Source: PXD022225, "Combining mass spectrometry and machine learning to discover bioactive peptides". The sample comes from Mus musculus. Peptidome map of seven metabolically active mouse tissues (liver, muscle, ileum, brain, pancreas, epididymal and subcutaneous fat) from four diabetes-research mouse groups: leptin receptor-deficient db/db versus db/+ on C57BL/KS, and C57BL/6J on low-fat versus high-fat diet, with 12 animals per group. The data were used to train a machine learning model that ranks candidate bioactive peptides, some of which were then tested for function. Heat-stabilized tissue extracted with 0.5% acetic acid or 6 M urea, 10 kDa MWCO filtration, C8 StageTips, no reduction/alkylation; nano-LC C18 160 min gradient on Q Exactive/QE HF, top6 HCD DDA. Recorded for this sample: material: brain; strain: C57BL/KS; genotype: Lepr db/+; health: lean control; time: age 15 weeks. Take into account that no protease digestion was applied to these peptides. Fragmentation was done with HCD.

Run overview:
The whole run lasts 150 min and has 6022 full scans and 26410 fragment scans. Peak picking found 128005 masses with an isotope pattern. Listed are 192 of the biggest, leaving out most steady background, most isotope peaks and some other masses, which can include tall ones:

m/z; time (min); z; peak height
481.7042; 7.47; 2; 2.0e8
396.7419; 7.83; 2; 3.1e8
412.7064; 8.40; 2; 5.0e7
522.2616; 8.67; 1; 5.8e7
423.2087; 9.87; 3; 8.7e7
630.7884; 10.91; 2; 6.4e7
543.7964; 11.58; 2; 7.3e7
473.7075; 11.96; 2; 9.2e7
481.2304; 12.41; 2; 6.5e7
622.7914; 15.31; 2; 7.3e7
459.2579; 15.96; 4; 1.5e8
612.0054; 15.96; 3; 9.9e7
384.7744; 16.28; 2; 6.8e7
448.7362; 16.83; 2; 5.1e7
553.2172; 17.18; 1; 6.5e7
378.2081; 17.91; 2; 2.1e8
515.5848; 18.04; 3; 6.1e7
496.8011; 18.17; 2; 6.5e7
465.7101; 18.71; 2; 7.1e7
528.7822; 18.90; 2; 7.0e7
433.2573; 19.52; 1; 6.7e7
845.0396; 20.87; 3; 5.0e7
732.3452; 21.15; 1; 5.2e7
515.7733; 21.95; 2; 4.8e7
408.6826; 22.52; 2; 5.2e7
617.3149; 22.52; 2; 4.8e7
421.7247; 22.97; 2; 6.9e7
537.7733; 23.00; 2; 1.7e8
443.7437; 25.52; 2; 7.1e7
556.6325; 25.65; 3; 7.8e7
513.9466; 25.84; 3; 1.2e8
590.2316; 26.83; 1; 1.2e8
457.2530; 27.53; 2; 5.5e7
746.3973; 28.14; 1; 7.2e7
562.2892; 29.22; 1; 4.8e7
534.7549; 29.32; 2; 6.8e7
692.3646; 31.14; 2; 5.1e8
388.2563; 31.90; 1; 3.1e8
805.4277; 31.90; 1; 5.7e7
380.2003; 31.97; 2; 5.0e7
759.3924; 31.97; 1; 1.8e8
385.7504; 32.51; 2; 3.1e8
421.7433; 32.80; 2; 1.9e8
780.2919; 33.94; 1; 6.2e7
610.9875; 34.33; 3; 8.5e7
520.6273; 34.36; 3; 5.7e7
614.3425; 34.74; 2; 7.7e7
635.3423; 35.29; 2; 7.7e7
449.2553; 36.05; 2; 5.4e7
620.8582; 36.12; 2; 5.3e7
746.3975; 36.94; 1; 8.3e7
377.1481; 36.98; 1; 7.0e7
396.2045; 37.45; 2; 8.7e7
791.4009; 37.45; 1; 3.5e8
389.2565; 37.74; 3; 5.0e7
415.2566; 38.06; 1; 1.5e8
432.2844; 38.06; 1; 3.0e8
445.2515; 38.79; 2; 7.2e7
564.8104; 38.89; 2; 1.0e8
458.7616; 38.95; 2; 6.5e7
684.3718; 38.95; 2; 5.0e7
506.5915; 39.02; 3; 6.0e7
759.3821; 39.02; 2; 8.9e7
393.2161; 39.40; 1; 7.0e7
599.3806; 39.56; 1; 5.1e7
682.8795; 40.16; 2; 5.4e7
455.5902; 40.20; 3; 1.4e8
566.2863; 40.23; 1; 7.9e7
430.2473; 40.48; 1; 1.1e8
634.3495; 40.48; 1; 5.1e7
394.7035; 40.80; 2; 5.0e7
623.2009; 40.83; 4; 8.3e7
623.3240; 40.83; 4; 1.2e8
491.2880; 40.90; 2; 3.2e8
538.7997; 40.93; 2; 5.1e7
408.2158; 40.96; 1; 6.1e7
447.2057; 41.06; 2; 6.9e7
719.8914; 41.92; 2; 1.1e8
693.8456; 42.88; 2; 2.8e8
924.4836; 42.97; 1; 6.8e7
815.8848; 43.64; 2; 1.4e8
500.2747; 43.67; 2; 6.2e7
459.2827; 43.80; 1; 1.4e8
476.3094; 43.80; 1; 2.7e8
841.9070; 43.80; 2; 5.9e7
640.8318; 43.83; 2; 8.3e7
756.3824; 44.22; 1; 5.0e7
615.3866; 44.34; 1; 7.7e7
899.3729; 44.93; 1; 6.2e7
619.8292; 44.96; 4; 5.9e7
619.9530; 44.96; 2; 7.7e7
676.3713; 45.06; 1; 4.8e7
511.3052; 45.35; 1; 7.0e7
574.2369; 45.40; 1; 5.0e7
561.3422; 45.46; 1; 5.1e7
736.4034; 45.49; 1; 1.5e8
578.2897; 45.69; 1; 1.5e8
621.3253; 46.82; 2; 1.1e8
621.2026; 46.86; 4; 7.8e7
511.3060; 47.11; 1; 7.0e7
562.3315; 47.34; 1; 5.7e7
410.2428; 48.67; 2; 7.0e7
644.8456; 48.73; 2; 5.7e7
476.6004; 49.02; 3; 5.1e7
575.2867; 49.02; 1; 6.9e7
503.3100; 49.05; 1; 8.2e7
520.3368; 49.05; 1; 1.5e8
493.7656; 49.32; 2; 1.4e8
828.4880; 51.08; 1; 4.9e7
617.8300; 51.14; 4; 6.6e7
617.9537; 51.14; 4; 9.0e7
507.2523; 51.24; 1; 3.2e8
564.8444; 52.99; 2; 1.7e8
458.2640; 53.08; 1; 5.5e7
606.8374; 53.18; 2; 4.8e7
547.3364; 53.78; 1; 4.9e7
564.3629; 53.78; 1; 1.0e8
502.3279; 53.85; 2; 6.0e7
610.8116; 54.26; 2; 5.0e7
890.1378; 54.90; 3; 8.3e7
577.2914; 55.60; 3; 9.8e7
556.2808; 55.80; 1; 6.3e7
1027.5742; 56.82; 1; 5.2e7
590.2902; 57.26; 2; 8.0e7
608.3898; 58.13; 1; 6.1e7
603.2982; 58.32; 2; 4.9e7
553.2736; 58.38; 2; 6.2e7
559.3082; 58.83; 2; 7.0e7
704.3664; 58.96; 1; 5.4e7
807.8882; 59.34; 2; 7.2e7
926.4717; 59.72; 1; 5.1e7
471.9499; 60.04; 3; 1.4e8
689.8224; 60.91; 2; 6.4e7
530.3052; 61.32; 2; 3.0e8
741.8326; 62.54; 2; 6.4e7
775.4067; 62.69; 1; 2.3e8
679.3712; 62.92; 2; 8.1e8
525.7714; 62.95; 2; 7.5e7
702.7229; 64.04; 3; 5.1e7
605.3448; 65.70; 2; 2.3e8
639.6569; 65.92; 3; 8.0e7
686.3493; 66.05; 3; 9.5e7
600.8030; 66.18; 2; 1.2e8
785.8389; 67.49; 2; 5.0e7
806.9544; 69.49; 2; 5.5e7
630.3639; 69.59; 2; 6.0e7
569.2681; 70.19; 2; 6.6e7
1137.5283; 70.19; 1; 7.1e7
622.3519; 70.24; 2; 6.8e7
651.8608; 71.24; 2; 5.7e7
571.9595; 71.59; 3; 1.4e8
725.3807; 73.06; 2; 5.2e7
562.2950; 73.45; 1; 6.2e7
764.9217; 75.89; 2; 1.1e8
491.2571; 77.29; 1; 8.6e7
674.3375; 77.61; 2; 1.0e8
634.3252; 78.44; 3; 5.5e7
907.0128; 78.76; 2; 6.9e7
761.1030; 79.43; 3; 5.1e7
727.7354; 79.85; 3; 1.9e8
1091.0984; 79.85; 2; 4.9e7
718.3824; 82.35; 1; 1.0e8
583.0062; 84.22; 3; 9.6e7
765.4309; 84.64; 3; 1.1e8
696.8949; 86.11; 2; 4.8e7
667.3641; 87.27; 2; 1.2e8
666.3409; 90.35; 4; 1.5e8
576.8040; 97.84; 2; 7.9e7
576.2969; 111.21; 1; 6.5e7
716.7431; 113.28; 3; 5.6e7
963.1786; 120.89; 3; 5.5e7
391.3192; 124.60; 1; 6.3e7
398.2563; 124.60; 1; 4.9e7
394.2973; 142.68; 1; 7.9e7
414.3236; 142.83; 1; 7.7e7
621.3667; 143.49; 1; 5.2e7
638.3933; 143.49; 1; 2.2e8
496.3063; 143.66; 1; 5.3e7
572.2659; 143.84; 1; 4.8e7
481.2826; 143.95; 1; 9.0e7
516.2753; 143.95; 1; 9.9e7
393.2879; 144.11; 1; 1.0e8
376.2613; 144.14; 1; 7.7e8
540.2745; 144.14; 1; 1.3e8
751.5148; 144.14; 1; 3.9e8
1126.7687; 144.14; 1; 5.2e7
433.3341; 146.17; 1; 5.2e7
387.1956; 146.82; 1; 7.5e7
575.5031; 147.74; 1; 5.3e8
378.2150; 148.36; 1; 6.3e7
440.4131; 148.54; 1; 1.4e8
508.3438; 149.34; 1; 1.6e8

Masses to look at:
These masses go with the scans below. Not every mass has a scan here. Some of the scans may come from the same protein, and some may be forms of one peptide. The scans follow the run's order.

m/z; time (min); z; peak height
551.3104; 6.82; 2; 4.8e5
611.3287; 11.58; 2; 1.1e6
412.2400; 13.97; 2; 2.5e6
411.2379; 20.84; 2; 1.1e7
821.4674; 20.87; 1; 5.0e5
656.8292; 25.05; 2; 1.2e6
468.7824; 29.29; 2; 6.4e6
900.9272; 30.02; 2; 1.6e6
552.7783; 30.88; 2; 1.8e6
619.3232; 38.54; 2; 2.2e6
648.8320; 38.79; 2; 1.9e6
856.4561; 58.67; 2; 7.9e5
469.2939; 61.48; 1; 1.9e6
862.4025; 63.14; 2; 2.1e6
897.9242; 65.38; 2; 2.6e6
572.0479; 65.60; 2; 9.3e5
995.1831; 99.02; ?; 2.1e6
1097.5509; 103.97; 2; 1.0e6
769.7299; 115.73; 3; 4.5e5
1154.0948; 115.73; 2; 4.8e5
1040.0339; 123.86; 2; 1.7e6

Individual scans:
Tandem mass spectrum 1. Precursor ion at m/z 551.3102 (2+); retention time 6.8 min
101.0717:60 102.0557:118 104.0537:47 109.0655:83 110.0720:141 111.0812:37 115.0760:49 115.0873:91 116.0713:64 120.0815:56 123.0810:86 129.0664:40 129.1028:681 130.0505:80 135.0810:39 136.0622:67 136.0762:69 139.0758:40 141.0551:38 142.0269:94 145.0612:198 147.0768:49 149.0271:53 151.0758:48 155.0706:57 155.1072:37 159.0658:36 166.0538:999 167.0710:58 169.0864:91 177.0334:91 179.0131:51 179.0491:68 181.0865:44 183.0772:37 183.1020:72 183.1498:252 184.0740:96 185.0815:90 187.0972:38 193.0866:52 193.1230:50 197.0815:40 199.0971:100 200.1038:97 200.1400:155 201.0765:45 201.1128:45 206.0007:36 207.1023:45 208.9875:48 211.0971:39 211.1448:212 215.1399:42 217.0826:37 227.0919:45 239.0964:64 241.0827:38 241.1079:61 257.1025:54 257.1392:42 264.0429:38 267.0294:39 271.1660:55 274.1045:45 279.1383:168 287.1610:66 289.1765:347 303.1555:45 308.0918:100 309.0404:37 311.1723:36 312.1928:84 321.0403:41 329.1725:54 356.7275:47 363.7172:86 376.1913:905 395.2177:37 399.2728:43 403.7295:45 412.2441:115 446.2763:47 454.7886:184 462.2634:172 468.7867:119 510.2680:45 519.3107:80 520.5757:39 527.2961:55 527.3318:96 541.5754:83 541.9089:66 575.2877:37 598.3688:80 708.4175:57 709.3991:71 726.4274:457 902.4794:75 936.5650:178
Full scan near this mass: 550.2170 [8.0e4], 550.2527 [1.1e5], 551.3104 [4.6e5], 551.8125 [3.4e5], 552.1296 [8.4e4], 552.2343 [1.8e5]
Candidate peptides:
* AKKAQAQPIM(ox)	99%
Source protein: ATP synthase peripheral stalk subunit b, mitochondrial (Atp5pb, Q9CQQ7)
Annotation:
m/z 101.0717: imm(Q)
m/z 102.0557: y1-CH4SO
m/z 104.0537: imm(M)
m/z 166.0538: y1
m/z 200.1400: b2
m/z 215.1399: y2-CH4SO
m/z 279.1383: y2
m/z 312.1928: y3-CH4SO
m/z 363.7172: b7^2+
m/z 376.1913: y3
m/z 399.2728: b4
m/z 403.7295: b8-NH3^2+
m/z 412.2441: b8^2+
m/z 468.7867: b9^2+
m/z 519.3107: precursor-CH4SO^2+
m/z 527.3318: b5
m/z 575.2877: y5
m/z 598.3688: b6
m/z 708.4175: b7-H2O
m/z 709.3991: b7-NH3
m/z 726.4274: b7
m/z 902.4794: y8
m/z 936.5650: b9

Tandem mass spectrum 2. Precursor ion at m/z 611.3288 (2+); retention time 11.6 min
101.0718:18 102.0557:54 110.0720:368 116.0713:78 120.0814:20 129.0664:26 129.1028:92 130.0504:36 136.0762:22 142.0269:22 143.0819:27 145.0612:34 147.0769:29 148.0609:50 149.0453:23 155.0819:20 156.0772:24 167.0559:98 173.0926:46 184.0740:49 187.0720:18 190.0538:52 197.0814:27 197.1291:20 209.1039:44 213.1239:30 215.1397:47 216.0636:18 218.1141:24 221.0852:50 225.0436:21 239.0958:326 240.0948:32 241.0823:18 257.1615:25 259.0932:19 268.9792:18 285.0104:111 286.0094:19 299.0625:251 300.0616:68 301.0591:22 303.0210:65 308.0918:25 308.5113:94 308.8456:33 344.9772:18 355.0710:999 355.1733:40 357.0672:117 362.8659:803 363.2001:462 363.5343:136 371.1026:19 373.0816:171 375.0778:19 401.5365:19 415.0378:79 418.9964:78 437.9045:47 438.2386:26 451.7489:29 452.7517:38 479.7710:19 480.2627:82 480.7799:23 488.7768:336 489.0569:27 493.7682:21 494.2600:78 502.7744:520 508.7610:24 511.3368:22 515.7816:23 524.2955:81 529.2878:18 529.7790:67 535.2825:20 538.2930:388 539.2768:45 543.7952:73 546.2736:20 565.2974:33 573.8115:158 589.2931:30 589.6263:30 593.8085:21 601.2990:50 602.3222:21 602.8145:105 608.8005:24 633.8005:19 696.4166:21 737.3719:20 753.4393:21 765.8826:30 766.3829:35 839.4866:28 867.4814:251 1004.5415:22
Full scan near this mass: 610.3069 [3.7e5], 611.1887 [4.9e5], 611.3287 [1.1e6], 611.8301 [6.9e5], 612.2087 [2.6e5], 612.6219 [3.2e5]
Candidate peptides:
* RLLQANGNHAAG	99%
Source protein: Hypocretin neuropeptide precursor (Hcrt, O55241)
Annotation:
m/z 101.0718: imm(Q)
m/z 110.0720: imm(H)
m/z 129.0664: y2-H2O
m/z 147.0769: y2
m/z 218.1141: y3
m/z 355.1733: y4
m/z 493.7682: b9-H2O^2+
m/z 494.2600: b9-NH3^2+
m/z 502.7744: b9^2+
m/z 511.3368: b4
m/z 529.2878: b10-H2O^2+
m/z 529.7790: b10-NH3^2+
m/z 538.2930: b10^2+
m/z 565.2974: b11-NH3^2+
m/z 573.8115: b11^2+
m/z 602.3222: precursor-H2O^2+
m/z 602.8145: precursor-NH3^2+
m/z 696.4166: b6
m/z 753.4393: b7
m/z 839.4866: a8
m/z 867.4814: b8
m/z 1004.5415: b9

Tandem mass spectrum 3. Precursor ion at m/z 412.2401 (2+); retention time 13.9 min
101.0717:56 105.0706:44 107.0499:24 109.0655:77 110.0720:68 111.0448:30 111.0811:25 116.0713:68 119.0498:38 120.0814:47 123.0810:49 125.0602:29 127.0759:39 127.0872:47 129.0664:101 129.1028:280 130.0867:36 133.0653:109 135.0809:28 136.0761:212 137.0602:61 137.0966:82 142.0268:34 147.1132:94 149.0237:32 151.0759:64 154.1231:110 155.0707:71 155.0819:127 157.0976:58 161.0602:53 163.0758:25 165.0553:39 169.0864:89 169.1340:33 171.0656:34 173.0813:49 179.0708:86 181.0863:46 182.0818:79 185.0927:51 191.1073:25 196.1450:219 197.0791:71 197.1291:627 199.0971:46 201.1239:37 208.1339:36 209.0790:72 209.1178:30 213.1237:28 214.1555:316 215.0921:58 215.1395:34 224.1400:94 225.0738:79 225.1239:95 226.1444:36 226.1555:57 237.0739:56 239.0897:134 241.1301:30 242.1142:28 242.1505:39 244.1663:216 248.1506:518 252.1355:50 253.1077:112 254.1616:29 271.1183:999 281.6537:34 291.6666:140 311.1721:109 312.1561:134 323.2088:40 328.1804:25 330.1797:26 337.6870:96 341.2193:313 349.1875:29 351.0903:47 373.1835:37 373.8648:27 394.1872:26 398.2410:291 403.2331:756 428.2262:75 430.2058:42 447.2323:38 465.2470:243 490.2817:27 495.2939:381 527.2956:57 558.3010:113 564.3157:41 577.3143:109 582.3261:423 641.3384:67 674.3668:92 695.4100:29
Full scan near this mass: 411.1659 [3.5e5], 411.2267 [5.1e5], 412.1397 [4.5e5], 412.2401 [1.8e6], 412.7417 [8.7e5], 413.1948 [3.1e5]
Candidate peptides:
* QISPGPPK	99%
Source protein: Rab11 family-interacting protein 5 (Rab11fip5, Q8R361)
Annotation:
m/z 101.0717: a1
m/z 127.0872: int. PG-CO
m/z 129.1028: y1-H2O
m/z 130.0867: y1-NH3
m/z 147.1132: y1
m/z 155.0819: int. PG
m/z 157.0976: int. SP-CO
m/z 185.0927: int. SP
m/z 201.1239: int. IS
m/z 214.1555: a2
m/z 224.1400: b2-H2O
m/z 225.1239: b2-NH3
m/z 226.1555: y2-H2O
m/z 242.1142: int. SPG
m/z 242.1505: b2
m/z 244.1663: y2
m/z 248.1506: y5^2+
m/z 252.1355: int. PGP
m/z 291.6666: y6^2+
m/z 311.1721: b3-H2O
m/z 312.1561: b3-NH3
m/z 323.2088: y3-H2O
m/z 341.2193: y3
m/z 349.1875: int. PGPP
m/z 398.2410: y4
m/z 403.2331: precursor-H2O^2+
m/z 465.2470: b5-H2O
m/z 495.2939: y5
m/z 564.3157: y6-H2O
m/z 582.3261: y6
m/z 695.4100: y7

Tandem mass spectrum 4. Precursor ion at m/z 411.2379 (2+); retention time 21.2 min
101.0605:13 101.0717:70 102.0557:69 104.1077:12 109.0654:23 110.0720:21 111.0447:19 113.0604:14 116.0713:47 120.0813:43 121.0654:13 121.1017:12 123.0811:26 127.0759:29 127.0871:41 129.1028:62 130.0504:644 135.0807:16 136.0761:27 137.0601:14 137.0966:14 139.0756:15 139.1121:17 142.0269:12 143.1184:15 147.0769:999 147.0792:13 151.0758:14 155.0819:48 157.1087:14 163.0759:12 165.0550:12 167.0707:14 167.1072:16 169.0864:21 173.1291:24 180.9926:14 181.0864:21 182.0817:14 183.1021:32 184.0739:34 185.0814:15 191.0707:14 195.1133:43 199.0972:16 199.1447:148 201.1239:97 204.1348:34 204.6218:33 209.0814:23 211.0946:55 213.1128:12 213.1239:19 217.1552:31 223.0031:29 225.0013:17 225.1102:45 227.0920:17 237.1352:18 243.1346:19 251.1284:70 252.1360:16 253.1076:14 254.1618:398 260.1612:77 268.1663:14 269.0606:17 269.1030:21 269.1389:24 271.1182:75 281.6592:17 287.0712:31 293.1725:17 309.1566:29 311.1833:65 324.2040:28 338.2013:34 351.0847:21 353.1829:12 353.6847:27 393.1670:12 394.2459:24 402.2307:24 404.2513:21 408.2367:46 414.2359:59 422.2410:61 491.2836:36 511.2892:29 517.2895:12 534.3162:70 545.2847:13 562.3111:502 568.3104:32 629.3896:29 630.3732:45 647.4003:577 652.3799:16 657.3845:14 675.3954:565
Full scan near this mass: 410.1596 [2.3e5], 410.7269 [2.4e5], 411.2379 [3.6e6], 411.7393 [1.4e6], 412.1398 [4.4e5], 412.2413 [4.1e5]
Candidate peptides:
* RPGPPGLQ	95%
Source protein: Hypocretin neuropeptide precursor (Hcrt, O55241)
Annotation:
m/z 101.0717: imm(Q)
m/z 127.0871: int. PG-CO
m/z 130.0504: y1-NH3
m/z 147.0769: y1
m/z 155.0819: int. PG
m/z 195.1133: int. PP
m/z 204.6218: b4^2+
m/z 237.1352: b2-NH3
m/z 243.1346: y2-NH3
m/z 252.1360: int. PGP
m/z 254.1618: b2
m/z 260.1612: y2
m/z 268.1663: int. PGL
m/z 281.6592: b6^2+
m/z 293.1725: b3-H2O
m/z 309.1566: int. GPPG
m/z 311.1833: b3
m/z 338.2013: b7^2+
m/z 402.2307: precursor-H2O^2+
m/z 408.2367: b4
m/z 414.2359: y4
m/z 511.2892: y5
m/z 534.3162: a6
m/z 545.2847: b6-NH3
m/z 562.3111: b6
m/z 568.3104: y6
m/z 647.4003: a7
m/z 657.3845: b7-H2O
m/z 675.3954: b7

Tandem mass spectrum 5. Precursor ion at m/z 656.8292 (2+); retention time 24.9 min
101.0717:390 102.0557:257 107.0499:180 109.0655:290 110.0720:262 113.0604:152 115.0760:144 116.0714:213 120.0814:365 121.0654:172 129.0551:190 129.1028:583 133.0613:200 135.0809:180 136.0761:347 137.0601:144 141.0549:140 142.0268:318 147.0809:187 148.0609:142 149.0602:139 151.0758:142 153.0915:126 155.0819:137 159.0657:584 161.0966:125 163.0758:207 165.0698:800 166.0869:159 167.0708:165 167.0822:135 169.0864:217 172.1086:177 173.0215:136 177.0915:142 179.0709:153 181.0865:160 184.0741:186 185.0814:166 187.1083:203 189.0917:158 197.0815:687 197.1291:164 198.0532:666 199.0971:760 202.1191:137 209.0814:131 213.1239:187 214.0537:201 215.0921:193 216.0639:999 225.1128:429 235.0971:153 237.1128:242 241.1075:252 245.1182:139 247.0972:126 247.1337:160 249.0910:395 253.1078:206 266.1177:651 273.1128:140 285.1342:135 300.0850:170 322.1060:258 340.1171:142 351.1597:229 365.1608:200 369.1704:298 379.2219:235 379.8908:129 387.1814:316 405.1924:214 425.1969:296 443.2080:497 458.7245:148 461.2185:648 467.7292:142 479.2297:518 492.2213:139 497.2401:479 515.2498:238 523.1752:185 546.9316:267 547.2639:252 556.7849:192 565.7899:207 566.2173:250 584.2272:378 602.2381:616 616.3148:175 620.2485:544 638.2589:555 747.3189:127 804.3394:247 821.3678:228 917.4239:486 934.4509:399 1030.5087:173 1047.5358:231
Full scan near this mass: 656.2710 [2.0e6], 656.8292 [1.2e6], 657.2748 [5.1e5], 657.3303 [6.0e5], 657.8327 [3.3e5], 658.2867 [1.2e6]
Candidate peptides:
* QANGNHAAGILTM(ox)-(amid)	90%
Source protein: Hypocretin neuropeptide precursor (Hcrt, O55241)
Annotation:
m/z 101.0717: a1
m/z 110.0720: imm(H)
m/z 165.0698: y1
m/z 172.1086: a2
m/z 202.1191: y2-CH4SO
m/z 266.1177: y2
m/z 458.7245: b10-H2O^2+
m/z 467.7292: b10^2+
m/z 565.7899: b12-H2O^2+
m/z 747.3189: b8-NH3
m/z 804.3394: b9-NH3
m/z 821.3678: b9
m/z 917.4239: b10-NH3
m/z 934.4509: b10
m/z 1030.5087: b11-NH3
m/z 1047.5358: b11

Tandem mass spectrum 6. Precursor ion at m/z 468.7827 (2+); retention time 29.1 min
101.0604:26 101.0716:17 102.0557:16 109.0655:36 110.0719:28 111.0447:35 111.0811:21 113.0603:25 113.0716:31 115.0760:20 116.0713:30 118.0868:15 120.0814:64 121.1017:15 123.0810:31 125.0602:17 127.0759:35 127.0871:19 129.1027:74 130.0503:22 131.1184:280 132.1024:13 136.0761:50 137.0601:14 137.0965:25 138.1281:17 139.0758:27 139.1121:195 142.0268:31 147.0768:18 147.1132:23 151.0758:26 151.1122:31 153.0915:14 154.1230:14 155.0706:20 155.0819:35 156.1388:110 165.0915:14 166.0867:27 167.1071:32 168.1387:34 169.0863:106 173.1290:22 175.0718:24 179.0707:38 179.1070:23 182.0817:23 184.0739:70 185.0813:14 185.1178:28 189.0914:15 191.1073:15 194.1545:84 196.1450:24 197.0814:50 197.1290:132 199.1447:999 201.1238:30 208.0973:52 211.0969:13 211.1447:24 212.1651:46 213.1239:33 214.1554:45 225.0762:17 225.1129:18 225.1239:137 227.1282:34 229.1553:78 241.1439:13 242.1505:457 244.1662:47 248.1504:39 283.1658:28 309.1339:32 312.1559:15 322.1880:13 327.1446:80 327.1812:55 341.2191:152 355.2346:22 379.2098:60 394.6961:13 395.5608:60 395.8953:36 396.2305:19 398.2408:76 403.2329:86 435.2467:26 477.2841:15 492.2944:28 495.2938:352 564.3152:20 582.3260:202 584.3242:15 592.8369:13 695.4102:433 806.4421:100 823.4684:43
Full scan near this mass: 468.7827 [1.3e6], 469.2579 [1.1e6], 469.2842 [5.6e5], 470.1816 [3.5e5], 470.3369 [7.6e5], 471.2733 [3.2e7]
Against scan 3, this peptide measures about 113.09 Da heavier. Recurring here: that scan's y1, y2, y3, y4, y5, y5^2+, y6 and y7. Shifted by that mass: scan 3's b2 to 355.2346 (b3 here).
Candidate peptides:
* LQISPGPPK	99%
Source protein: Rab11 family-interacting protein 5 (Rab11fip5, Q8R361)
Annotation:
m/z 101.0716: imm(Q)
m/z 129.1027: y1-H2O
m/z 147.1132: y1
m/z 214.1554: a2
m/z 225.1239: b2-NH3
m/z 242.1505: b2
m/z 244.1662: y2
m/z 248.1504: y5^2+
m/z 341.2191: y3
m/z 355.2346: b3
m/z 398.2408: y4
m/z 403.2329: y8-H2O^2+
m/z 495.2938: y5
m/z 564.3152: y6-H2O
m/z 582.3260: y6
m/z 695.4102: y7
m/z 806.4421: y8-NH3
m/z 823.4684: y8

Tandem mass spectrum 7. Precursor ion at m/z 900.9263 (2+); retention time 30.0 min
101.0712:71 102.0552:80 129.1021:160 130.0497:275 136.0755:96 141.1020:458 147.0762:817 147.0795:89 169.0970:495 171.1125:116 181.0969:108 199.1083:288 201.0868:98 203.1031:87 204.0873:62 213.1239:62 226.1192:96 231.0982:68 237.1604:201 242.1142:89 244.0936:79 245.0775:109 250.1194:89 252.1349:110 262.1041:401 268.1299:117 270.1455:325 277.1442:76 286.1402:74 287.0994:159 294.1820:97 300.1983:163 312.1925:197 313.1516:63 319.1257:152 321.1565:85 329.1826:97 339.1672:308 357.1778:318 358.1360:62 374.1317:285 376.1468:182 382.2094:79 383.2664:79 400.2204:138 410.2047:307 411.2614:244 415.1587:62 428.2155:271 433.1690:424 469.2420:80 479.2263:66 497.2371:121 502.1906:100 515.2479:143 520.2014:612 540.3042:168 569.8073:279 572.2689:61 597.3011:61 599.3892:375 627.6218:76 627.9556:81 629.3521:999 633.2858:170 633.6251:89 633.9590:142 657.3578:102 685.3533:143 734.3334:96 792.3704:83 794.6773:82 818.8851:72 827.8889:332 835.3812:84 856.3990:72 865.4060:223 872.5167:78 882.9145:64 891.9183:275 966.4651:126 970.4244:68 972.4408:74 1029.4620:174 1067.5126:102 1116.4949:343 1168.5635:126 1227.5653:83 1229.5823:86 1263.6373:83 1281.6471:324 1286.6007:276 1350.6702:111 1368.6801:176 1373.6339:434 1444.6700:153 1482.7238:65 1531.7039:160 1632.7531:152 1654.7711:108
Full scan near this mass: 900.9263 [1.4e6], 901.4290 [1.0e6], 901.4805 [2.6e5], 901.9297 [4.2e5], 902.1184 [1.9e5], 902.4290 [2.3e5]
Candidate peptides:
* APTSASGLSGHTTLSGGGDQ	99%
Source protein: Microtubule-associated protein 4 (Map4, P27546)
Annotation:
m/z 101.0712: imm(Q)
m/z 130.0497: y1-NH3
m/z 141.1020: a2
m/z 147.0762: y1
m/z 169.0970: b2
m/z 171.1125: int. GL
m/z 181.0969: int. PT-H2O
m/z 199.1083: int. PT
m/z 203.1031: int. TT
m/z 244.0936: y2-H2O
m/z 245.0775: y2-NH3
m/z 252.1349: b3-H2O
m/z 262.1041: y2
m/z 268.1299: int. PTS-H2O
m/z 270.1455: b3
m/z 286.1402: int. PTS
m/z 287.0994: int. GGGD
m/z 319.1257: y3
m/z 329.1826: a4
m/z 339.1672: b4-H2O
m/z 357.1778: b4
m/z 358.1360: y4-H2O
m/z 376.1468: y4
m/z 400.2204: a5
m/z 410.2047: b5-H2O
m/z 415.1587: y5-H2O
m/z 428.2155: b5
m/z 433.1690: y5
m/z 497.2371: b6-H2O
m/z 502.1906: y6-H2O
m/z 515.2479: b6
m/z 520.2014: y6
m/z 572.2689: b7
m/z 633.2858: y7
m/z 657.3578: a8
m/z 685.3533: b8
m/z 734.3334: y8
m/z 818.8851: b19-H2O^2+
m/z 827.8889: b19^2+
m/z 835.3812: y9
m/z 856.3990: y19-H2O^2+
m/z 865.4060: y19^2+
m/z 891.9183: precursor-H2O^2+
m/z 966.4651: b11
m/z 972.4408: y10
m/z 1029.4620: y11
m/z 1067.5126: b12
m/z 1116.4949: y12
m/z 1168.5635: b13
m/z 1229.5823: y13
m/z 1263.6373: b14-H2O
m/z 1281.6471: b14
m/z 1286.6007: y14
m/z 1350.6702: b15-H2O
m/z 1368.6801: b15
m/z 1373.6339: y15
m/z 1444.6700: y16
m/z 1482.7238: b17
m/z 1531.7039: y17
m/z 1632.7531: y18
m/z 1654.7711: b19

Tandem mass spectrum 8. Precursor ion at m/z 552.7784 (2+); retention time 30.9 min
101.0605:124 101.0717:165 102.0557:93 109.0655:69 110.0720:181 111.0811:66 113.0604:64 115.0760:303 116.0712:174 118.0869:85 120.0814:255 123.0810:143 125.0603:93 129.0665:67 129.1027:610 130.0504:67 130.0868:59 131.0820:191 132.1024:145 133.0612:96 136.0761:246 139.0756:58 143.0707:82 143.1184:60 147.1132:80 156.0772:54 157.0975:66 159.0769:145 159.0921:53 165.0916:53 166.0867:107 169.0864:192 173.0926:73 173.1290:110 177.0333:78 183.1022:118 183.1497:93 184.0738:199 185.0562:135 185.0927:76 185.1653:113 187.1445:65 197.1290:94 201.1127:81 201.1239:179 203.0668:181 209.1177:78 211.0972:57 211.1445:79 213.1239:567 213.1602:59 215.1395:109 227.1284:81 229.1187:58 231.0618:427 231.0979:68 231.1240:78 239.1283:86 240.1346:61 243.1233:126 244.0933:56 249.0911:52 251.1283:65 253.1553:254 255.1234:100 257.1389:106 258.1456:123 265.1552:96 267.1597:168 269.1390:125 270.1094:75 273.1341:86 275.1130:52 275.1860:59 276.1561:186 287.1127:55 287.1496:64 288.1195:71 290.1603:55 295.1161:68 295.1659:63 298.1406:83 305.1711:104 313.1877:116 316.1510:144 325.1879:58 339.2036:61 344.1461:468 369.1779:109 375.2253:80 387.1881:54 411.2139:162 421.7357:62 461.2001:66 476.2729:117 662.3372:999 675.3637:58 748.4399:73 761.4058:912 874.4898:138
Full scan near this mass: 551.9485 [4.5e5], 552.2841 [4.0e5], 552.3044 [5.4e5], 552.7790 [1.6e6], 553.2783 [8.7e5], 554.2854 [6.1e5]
Candidate peptides:
* DDIVGETVEK	99%
Source protein: Microtubule-associated protein 4 (Map4, P27546)
Annotation:
m/z 102.0557: imm(E)
m/z 129.1027: y1-H2O
m/z 130.0868: y1-NH3
m/z 147.1132: y1
m/z 203.0668: a2
m/z 231.0618: b2
m/z 258.1456: y2-H2O
m/z 270.1094: int. GET-H2O
m/z 276.1561: y2
m/z 288.1195: int. GET
m/z 316.1510: a3
m/z 344.1461: b3
m/z 375.2253: y3
m/z 387.1881: int. VGET
m/z 476.2729: y4
m/z 662.3372: y6
m/z 761.4058: y7
m/z 874.4898: y8

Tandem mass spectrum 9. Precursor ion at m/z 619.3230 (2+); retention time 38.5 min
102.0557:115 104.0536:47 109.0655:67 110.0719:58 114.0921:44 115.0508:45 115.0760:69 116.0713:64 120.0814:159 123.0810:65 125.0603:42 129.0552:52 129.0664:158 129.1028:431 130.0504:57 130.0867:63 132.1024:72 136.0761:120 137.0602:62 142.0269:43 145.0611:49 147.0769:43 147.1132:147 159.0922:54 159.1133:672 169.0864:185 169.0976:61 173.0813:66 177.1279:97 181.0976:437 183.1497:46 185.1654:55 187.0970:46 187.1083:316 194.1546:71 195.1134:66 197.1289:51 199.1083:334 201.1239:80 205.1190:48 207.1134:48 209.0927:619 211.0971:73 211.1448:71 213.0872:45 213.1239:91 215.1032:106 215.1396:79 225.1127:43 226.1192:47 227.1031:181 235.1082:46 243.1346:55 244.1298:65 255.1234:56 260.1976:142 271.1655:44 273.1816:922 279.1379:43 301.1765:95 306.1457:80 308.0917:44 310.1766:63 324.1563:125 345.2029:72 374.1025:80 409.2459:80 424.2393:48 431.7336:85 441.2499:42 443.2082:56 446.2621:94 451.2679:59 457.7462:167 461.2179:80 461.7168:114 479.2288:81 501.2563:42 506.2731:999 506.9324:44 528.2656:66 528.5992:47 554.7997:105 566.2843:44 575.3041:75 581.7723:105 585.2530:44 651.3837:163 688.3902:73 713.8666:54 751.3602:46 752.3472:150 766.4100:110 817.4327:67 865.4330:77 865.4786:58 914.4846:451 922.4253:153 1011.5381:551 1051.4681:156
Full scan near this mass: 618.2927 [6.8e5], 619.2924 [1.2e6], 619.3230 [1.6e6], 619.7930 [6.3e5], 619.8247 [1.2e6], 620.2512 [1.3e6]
Candidate peptides:
* EPPPEIEGEIK	99%
Source protein: Microtubule-associated protein 4 (Map4, P27546)
Annotation:
m/z 102.0557: a1
m/z 129.1028: y1-H2O
m/z 130.0867: y1-NH3
m/z 147.1132: y1
m/z 199.1083: a2
m/z 209.0927: b2-H2O
m/z 227.1031: b2
m/z 260.1976: y2
m/z 306.1457: b3-H2O
m/z 324.1563: b3
m/z 446.2621: y4
m/z 457.7462: y8^2+
m/z 506.2731: y9^2+
m/z 554.7997: y10^2+
m/z 566.2843: int. PPEIE
m/z 575.3041: y5
m/z 688.3902: y6
m/z 817.4327: y7
m/z 914.4846: y8
m/z 1011.5381: y9

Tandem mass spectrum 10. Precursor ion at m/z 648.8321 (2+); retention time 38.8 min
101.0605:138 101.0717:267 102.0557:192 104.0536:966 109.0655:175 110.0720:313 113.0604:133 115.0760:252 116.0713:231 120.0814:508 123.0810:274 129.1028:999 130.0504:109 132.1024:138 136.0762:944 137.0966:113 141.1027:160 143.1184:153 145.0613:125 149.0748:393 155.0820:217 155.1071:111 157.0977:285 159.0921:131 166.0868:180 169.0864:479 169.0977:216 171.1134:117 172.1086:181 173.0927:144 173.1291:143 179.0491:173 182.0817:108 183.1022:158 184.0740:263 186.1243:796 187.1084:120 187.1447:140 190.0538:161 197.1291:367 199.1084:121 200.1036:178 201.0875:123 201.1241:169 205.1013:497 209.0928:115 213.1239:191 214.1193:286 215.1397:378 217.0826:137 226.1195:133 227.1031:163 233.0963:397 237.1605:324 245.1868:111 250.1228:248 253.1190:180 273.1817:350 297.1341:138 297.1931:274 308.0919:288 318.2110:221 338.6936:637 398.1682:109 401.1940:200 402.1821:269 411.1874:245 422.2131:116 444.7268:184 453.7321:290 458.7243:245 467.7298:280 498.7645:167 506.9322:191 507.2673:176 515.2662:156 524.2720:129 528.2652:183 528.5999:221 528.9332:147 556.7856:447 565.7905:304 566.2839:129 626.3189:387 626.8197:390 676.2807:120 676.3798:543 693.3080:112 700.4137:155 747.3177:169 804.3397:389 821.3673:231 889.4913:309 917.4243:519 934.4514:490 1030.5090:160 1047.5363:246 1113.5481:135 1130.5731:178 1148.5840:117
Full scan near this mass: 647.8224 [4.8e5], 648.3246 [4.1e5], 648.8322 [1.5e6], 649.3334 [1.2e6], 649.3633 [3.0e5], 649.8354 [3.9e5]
Relative to scan 5, this peptide measures about 15.99 Da lighter. Recurring here: that scan's b9, b10, b10^2+ and b11. Shifted by that mass: scan 5's y1 to 149.0748, y2 to 250.1228.
Candidate peptides:
* QANGNHAAGILTM-(amid)	99%
Source protein: Hypocretin neuropeptide precursor (Hcrt, O55241)
Annotation:
m/z 101.0717: a1
m/z 104.0536: imm(M)
m/z 110.0720: imm(H)
m/z 149.0748: y1
m/z 172.1086: a2
m/z 200.1036: b2
m/z 250.1228: y2
m/z 402.1821: b9-H2O^2+
m/z 411.1874: b9^2+
m/z 458.7243: b10-H2O^2+
m/z 467.7298: b10^2+
m/z 515.2662: b11-H2O^2+
m/z 524.2720: b11^2+
m/z 565.7905: b12-H2O^2+
m/z 566.2839: b12-NH3^2+
m/z 676.2807: b7-NH3
m/z 693.3080: b7
m/z 747.3177: b8-NH3
m/z 804.3397: b9-NH3
m/z 821.3673: b9
m/z 917.4243: b10-NH3
m/z 934.4514: b10
m/z 1030.5090: b11-NH3
m/z 1047.5363: b11
m/z 1130.5731: b12-H2O
m/z 1148.5840: b12

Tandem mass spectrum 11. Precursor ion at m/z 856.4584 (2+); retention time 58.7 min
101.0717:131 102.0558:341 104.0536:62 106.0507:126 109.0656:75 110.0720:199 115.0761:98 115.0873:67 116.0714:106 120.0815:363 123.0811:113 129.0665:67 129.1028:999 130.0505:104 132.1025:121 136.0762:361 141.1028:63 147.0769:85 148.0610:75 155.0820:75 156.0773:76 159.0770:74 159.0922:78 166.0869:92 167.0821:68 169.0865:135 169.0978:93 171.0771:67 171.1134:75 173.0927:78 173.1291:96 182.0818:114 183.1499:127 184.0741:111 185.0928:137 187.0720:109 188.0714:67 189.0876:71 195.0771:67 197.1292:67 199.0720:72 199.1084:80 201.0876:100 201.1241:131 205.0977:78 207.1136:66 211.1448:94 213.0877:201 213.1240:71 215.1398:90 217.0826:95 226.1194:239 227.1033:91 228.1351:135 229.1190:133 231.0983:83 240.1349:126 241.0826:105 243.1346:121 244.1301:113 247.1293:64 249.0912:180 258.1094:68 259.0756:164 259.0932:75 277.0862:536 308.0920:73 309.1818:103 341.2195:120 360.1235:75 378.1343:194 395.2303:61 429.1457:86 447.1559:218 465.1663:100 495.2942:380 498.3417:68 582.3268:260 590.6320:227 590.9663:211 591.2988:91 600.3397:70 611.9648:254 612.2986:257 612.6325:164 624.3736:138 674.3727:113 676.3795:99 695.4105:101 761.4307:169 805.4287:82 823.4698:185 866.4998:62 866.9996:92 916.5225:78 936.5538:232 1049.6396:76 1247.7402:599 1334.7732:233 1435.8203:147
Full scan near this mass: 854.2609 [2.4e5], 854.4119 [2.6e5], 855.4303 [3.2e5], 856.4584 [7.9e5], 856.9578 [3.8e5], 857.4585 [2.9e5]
Relative to scan 6, this peptide measures about 775.35 Da heavier. Recurring here: scan 6's y3, y5, y6, y7 and y8.
Candidate peptides:
* M(ox)ETSPTLLQISPGPPK	99%
Source protein: Rab11 family-interacting protein 5 (Rab11fip5, Q8R361)
Annotation:
m/z 101.0717: imm(Q)
m/z 102.0558: imm(E)
m/z 104.0536: imm(M)
m/z 129.1028: y1-H2O
m/z 213.0877: b2-CH4SO
m/z 249.0912: a2
m/z 259.0756: b2-H2O
m/z 277.0862: b2
m/z 341.2195: y3
m/z 360.1235: b3-H2O
m/z 378.1343: b3
m/z 447.1559: b4-H2O
m/z 465.1663: b4
m/z 495.2942: y5
m/z 582.3268: y6
m/z 624.3736: y12^2+
m/z 695.4105: y7
m/z 823.4698: y8
m/z 936.5538: y9
m/z 1049.6396: y10
m/z 1247.7402: y12
m/z 1334.7732: y13
m/z 1435.8203: y14

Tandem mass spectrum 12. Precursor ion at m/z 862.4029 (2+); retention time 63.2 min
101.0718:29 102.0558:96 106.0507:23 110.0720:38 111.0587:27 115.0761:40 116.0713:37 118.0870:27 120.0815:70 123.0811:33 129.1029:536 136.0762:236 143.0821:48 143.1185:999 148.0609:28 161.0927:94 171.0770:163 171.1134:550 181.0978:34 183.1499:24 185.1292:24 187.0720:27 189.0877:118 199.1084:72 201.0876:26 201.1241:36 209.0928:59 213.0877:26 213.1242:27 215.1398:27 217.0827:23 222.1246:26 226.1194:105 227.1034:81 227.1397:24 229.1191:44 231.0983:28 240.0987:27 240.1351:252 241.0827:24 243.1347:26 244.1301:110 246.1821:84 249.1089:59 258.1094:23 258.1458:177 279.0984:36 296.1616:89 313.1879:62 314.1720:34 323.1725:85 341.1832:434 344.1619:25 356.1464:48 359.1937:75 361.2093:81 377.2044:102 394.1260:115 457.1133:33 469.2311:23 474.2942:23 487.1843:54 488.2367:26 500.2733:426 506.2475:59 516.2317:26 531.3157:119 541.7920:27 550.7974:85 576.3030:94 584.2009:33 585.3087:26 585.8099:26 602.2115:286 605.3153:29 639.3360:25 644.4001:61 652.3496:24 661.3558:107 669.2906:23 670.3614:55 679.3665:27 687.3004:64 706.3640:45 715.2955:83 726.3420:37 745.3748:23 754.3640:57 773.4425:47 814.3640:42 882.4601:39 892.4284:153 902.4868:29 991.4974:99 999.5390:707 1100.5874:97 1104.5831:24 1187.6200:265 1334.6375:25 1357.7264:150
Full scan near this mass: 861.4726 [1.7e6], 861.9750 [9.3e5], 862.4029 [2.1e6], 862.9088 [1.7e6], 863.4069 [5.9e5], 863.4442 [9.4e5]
Candidate peptides:
* EPYDDIVGETVEKTE	99%
Source protein: Microtubule-associated protein 4 (Map4, P27546)
Annotation:
m/z 102.0558: a1
m/z 136.0762: imm(Y)
m/z 148.0609: y1
m/z 199.1084: a2
m/z 209.0928: b2-H2O
m/z 227.1034: b2
m/z 231.0983: y2-H2O
m/z 249.1089: y2
m/z 359.1937: y3-H2O
m/z 377.2044: y3
m/z 487.1843: b4-H2O
m/z 488.2367: y4-H2O
m/z 506.2475: y4
m/z 602.2115: b5-H2O
m/z 605.3153: y5
m/z 706.3640: y6
m/z 715.2955: b6-H2O
m/z 814.3640: b7-H2O
m/z 892.4284: y8
m/z 991.4974: y9
m/z 1104.5831: y10
m/z 1334.6375: y12

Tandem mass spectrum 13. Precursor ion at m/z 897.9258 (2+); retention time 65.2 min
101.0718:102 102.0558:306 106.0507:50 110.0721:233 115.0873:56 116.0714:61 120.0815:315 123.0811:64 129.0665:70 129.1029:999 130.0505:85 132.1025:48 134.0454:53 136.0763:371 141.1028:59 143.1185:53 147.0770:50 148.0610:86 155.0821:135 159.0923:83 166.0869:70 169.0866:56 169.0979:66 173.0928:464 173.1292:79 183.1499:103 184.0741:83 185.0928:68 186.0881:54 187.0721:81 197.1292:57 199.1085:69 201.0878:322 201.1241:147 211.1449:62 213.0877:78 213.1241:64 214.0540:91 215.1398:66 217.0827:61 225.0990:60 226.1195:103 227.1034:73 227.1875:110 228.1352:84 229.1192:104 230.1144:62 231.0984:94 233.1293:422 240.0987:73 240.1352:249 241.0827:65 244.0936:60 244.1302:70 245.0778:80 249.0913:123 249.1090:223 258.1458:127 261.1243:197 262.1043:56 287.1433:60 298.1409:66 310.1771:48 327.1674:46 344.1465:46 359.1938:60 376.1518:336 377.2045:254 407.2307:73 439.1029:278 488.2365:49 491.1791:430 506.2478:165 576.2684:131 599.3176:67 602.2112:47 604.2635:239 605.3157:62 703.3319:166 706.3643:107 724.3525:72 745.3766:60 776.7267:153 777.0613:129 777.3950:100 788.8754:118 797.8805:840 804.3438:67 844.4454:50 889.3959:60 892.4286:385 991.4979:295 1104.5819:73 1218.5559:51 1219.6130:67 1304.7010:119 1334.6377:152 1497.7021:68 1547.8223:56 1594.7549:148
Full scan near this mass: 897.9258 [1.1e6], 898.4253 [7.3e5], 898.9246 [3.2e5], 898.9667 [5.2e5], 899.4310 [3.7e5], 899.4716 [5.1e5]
Against scan 12, the neutral mass is about 71.05 Da heavier. The peaks in common include scan 12's y3, y4, y5, y6, y8, y9, y10 and y12. Moved by the same mass: that scan's b2 to 298.1409 (b3 here).
Candidate peptides:
* AEPYDDIVGETVEKTE	99%
Source protein: Microtubule-associated protein 4 (Map4, P27546)
Annotation:
m/z 102.0558: imm(E)
m/z 130.0505: y1-H2O
m/z 136.0763: imm(Y)
m/z 148.0610: y1
m/z 173.0928: a2
m/z 201.0878: b2
m/z 231.0984: y2-H2O
m/z 249.1090: y2
m/z 298.1409: b3
m/z 344.1465: int. DDI
m/z 359.1938: y3-H2O
m/z 376.1518: int. PYD
m/z 377.2045: y3
m/z 488.2365: y4-H2O
m/z 491.1791: int. PYDD
m/z 506.2478: y4
m/z 604.2635: int. PYDDI
m/z 605.3157: y5
m/z 703.3319: int. PYDDIV
m/z 706.3643: y6
m/z 788.8754: y14-H2O^2+
m/z 797.8805: y14^2+
m/z 804.3438: b7
m/z 892.4286: y8
m/z 991.4979: y9
m/z 1104.5819: y10
m/z 1219.6130: y11
m/z 1334.6377: y12
m/z 1497.7021: y13
m/z 1594.7549: y14

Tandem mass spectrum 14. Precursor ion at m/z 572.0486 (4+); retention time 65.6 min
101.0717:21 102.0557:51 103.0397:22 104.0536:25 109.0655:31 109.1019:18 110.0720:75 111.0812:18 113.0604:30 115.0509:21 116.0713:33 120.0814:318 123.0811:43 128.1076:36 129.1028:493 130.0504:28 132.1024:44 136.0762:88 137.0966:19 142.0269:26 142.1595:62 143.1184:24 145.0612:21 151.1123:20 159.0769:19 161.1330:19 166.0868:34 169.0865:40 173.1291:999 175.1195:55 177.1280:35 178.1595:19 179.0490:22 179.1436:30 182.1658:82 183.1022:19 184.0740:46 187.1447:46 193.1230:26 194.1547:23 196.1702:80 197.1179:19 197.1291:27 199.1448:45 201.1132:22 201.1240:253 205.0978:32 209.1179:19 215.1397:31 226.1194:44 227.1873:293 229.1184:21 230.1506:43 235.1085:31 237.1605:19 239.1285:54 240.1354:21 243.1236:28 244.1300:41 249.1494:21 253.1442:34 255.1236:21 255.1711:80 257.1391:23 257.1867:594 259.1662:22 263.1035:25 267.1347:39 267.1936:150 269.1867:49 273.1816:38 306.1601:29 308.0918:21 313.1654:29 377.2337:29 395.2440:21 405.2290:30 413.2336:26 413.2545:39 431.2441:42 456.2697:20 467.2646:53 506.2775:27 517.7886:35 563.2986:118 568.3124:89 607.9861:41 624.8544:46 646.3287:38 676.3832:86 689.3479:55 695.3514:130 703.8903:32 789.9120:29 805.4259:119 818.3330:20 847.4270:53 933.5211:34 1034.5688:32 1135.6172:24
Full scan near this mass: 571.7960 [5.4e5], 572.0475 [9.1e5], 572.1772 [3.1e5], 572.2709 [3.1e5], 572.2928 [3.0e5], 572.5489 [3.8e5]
Candidate peptides: not identified

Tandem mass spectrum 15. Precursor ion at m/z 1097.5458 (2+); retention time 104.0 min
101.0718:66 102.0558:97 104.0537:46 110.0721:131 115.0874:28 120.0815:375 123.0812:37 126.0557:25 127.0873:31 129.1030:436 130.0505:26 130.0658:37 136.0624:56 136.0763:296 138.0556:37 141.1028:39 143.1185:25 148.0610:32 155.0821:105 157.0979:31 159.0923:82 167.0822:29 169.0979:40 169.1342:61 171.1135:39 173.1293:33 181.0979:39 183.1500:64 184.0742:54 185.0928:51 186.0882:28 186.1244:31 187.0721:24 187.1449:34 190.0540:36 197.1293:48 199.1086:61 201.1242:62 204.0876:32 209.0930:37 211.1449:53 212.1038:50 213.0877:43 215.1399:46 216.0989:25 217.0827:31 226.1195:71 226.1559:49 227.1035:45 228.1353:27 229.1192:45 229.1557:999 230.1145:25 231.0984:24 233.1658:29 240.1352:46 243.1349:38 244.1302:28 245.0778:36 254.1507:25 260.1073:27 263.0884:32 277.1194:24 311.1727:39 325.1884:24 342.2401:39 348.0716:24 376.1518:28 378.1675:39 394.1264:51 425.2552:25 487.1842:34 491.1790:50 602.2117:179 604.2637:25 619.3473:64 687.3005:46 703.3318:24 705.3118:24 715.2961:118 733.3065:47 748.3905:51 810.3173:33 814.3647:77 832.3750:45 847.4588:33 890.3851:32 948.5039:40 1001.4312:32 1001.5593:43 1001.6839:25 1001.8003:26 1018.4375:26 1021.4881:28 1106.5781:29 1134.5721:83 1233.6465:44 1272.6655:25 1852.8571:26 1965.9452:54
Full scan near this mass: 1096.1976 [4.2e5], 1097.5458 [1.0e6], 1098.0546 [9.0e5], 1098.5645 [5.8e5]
Candidate peptides:
* EPYDDIVGETVEKTEFIPL	90%
Source protein: Microtubule-associated protein 4 (Map4, P27546)
Annotation:
m/z 102.0558: a1
m/z 120.0815: imm(F)
m/z 129.1030: int. VG-CO
m/z 136.0763: imm(Y)
m/z 157.0979: int. VG
m/z 173.1293: int. TV-CO
m/z 187.0721: int. GE
m/z 199.1086: a2
m/z 201.1242: int. TV
m/z 209.0930: b2-H2O
m/z 211.1449: y2-H2O
m/z 213.0877: int. ET-H2O
m/z 227.1035: b2
m/z 229.1192: int. DI
m/z 229.1557: y2
m/z 231.0984: int. ET
m/z 277.1194: int. EF
m/z 342.2401: y3
m/z 376.1518: int. PYD
m/z 378.1675: int. TEF
m/z 394.1264: int. YDD
m/z 487.1842: b4-H2O
m/z 491.1790: int. PYDD
m/z 602.2117: b5-H2O
m/z 604.2637: int. PYDDI
m/z 703.3318: int. PYDDIV
m/z 705.3118: a6
m/z 715.2961: b6-H2O
m/z 733.3065: b6
m/z 814.3647: b7-H2O
m/z 832.3750: b7
m/z 1018.4375: b9
m/z 1852.8571: b16
m/z 1965.9452: b17

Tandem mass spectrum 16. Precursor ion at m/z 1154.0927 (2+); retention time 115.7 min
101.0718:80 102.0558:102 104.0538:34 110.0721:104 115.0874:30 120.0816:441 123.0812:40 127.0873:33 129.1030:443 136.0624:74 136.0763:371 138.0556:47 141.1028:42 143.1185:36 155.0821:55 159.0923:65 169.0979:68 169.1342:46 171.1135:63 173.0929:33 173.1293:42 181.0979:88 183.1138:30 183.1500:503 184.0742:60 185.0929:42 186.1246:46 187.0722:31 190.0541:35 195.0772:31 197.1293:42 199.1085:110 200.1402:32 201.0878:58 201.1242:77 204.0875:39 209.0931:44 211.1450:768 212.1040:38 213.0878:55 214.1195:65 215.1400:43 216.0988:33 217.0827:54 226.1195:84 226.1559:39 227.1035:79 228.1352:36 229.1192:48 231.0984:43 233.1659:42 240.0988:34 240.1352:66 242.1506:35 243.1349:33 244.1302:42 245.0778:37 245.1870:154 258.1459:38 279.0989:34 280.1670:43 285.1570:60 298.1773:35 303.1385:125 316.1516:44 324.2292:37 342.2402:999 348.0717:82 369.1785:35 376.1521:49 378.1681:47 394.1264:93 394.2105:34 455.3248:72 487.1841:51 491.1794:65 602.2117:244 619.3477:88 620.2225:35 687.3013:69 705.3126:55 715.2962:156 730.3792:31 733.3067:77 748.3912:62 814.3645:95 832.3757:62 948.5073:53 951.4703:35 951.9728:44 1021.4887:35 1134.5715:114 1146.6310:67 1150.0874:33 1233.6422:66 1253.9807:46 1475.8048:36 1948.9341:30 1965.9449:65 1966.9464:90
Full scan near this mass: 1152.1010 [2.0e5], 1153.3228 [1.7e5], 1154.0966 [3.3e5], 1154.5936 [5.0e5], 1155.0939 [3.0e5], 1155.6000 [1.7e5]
Compared with scan 15, the neutral mass is about 113.09 Da heavier. The peaks in common include scan 15's b2, b6, b7 and b17. Moved by the same mass: scan 15's y2 to 342.2402 (y3 here), y3 to 455.3248 (y4 here).
Candidate peptides:
* EPYDDIVGETVEKTEFIPLL	90%
Source protein: Microtubule-associated protein 4 (Map4, P27546)
Annotation:
m/z 102.0558: a1
m/z 120.0816: imm(F)
m/z 136.0763: imm(Y)
m/z 199.1085: a2
m/z 209.0931: b2-H2O
m/z 227.1035: b2
m/z 245.1870: y2
m/z 324.2292: y3-H2O
m/z 342.2402: y3
m/z 376.1521: int. PYD
m/z 378.1681: int. TEF
m/z 394.1264: int. YDD
m/z 455.3248: y4
m/z 487.1841: b4-H2O
m/z 491.1794: int. PYDD
m/z 602.2117: b5-H2O
m/z 620.2225: b5
m/z 705.3126: a6
m/z 715.2962: b6-H2O
m/z 733.3067: b6
m/z 814.3645: b7-H2O
m/z 832.3757: b7
m/z 1475.8048: y13
m/z 1965.9449: b17
m/z 1966.9464: b17 M+1

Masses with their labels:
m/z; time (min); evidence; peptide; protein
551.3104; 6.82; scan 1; AKKAQAQPIM(ox); Atp5pb
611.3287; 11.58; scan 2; RLLQANGNHAAG; Hcrt
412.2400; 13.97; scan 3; QISPGPPK; Rab11fip5
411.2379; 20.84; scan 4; RPGPPGLQ; Hcrt
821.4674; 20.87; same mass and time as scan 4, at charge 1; RPGPPGLQ; Hcrt
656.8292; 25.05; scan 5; QANGNHAAGILTM(ox)-(amid); Hcrt
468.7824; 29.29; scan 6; LQISPGPPK; Rab11fip5
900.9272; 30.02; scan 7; APTSASGLSGHTTLSGGGDQ; Map4
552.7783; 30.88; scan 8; DDIVGETVEK; Map4
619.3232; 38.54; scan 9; EPPPEIEGEIK; Map4
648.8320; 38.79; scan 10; QANGNHAAGILTM-(amid); Hcrt
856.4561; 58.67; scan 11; M(ox)ETSPTLLQISPGPPK; Rab11fip5
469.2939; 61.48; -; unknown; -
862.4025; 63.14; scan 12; EPYDDIVGETVEKTE; Map4
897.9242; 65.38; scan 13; AEPYDDIVGETVEKTE; Map4
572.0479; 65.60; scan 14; unknown; -
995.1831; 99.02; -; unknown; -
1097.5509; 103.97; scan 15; EPYDDIVGETVEKTEFIPL; Map4
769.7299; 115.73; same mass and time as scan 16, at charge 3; EPYDDIVGETVEKTEFIPLL; Map4
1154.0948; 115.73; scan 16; EPYDDIVGETVEKTEFIPLL; Map4
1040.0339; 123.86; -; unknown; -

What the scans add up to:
- Scans 2, 4, 5 and 10: 3 peptides of Hypocretin neuropeptide precursor (Hcrt, O55241). These scans cover residues 69-76 and 81-96 of its 130 residues.
- Scans 3, 6 and 11: 3 peptides of Rab11 family-interacting protein 5 (Rab11fip5, Q8R361). These scans cover residues 630-645 of its 645 residues.
- Scans 7, 8, 9, 12, 13, 15 and 16: 7 peptides of Microtubule-associated protein 4 (Map4, P27546). These scans cover residues 12-22, 31-51 and 1091-1110 of its 1125 residues.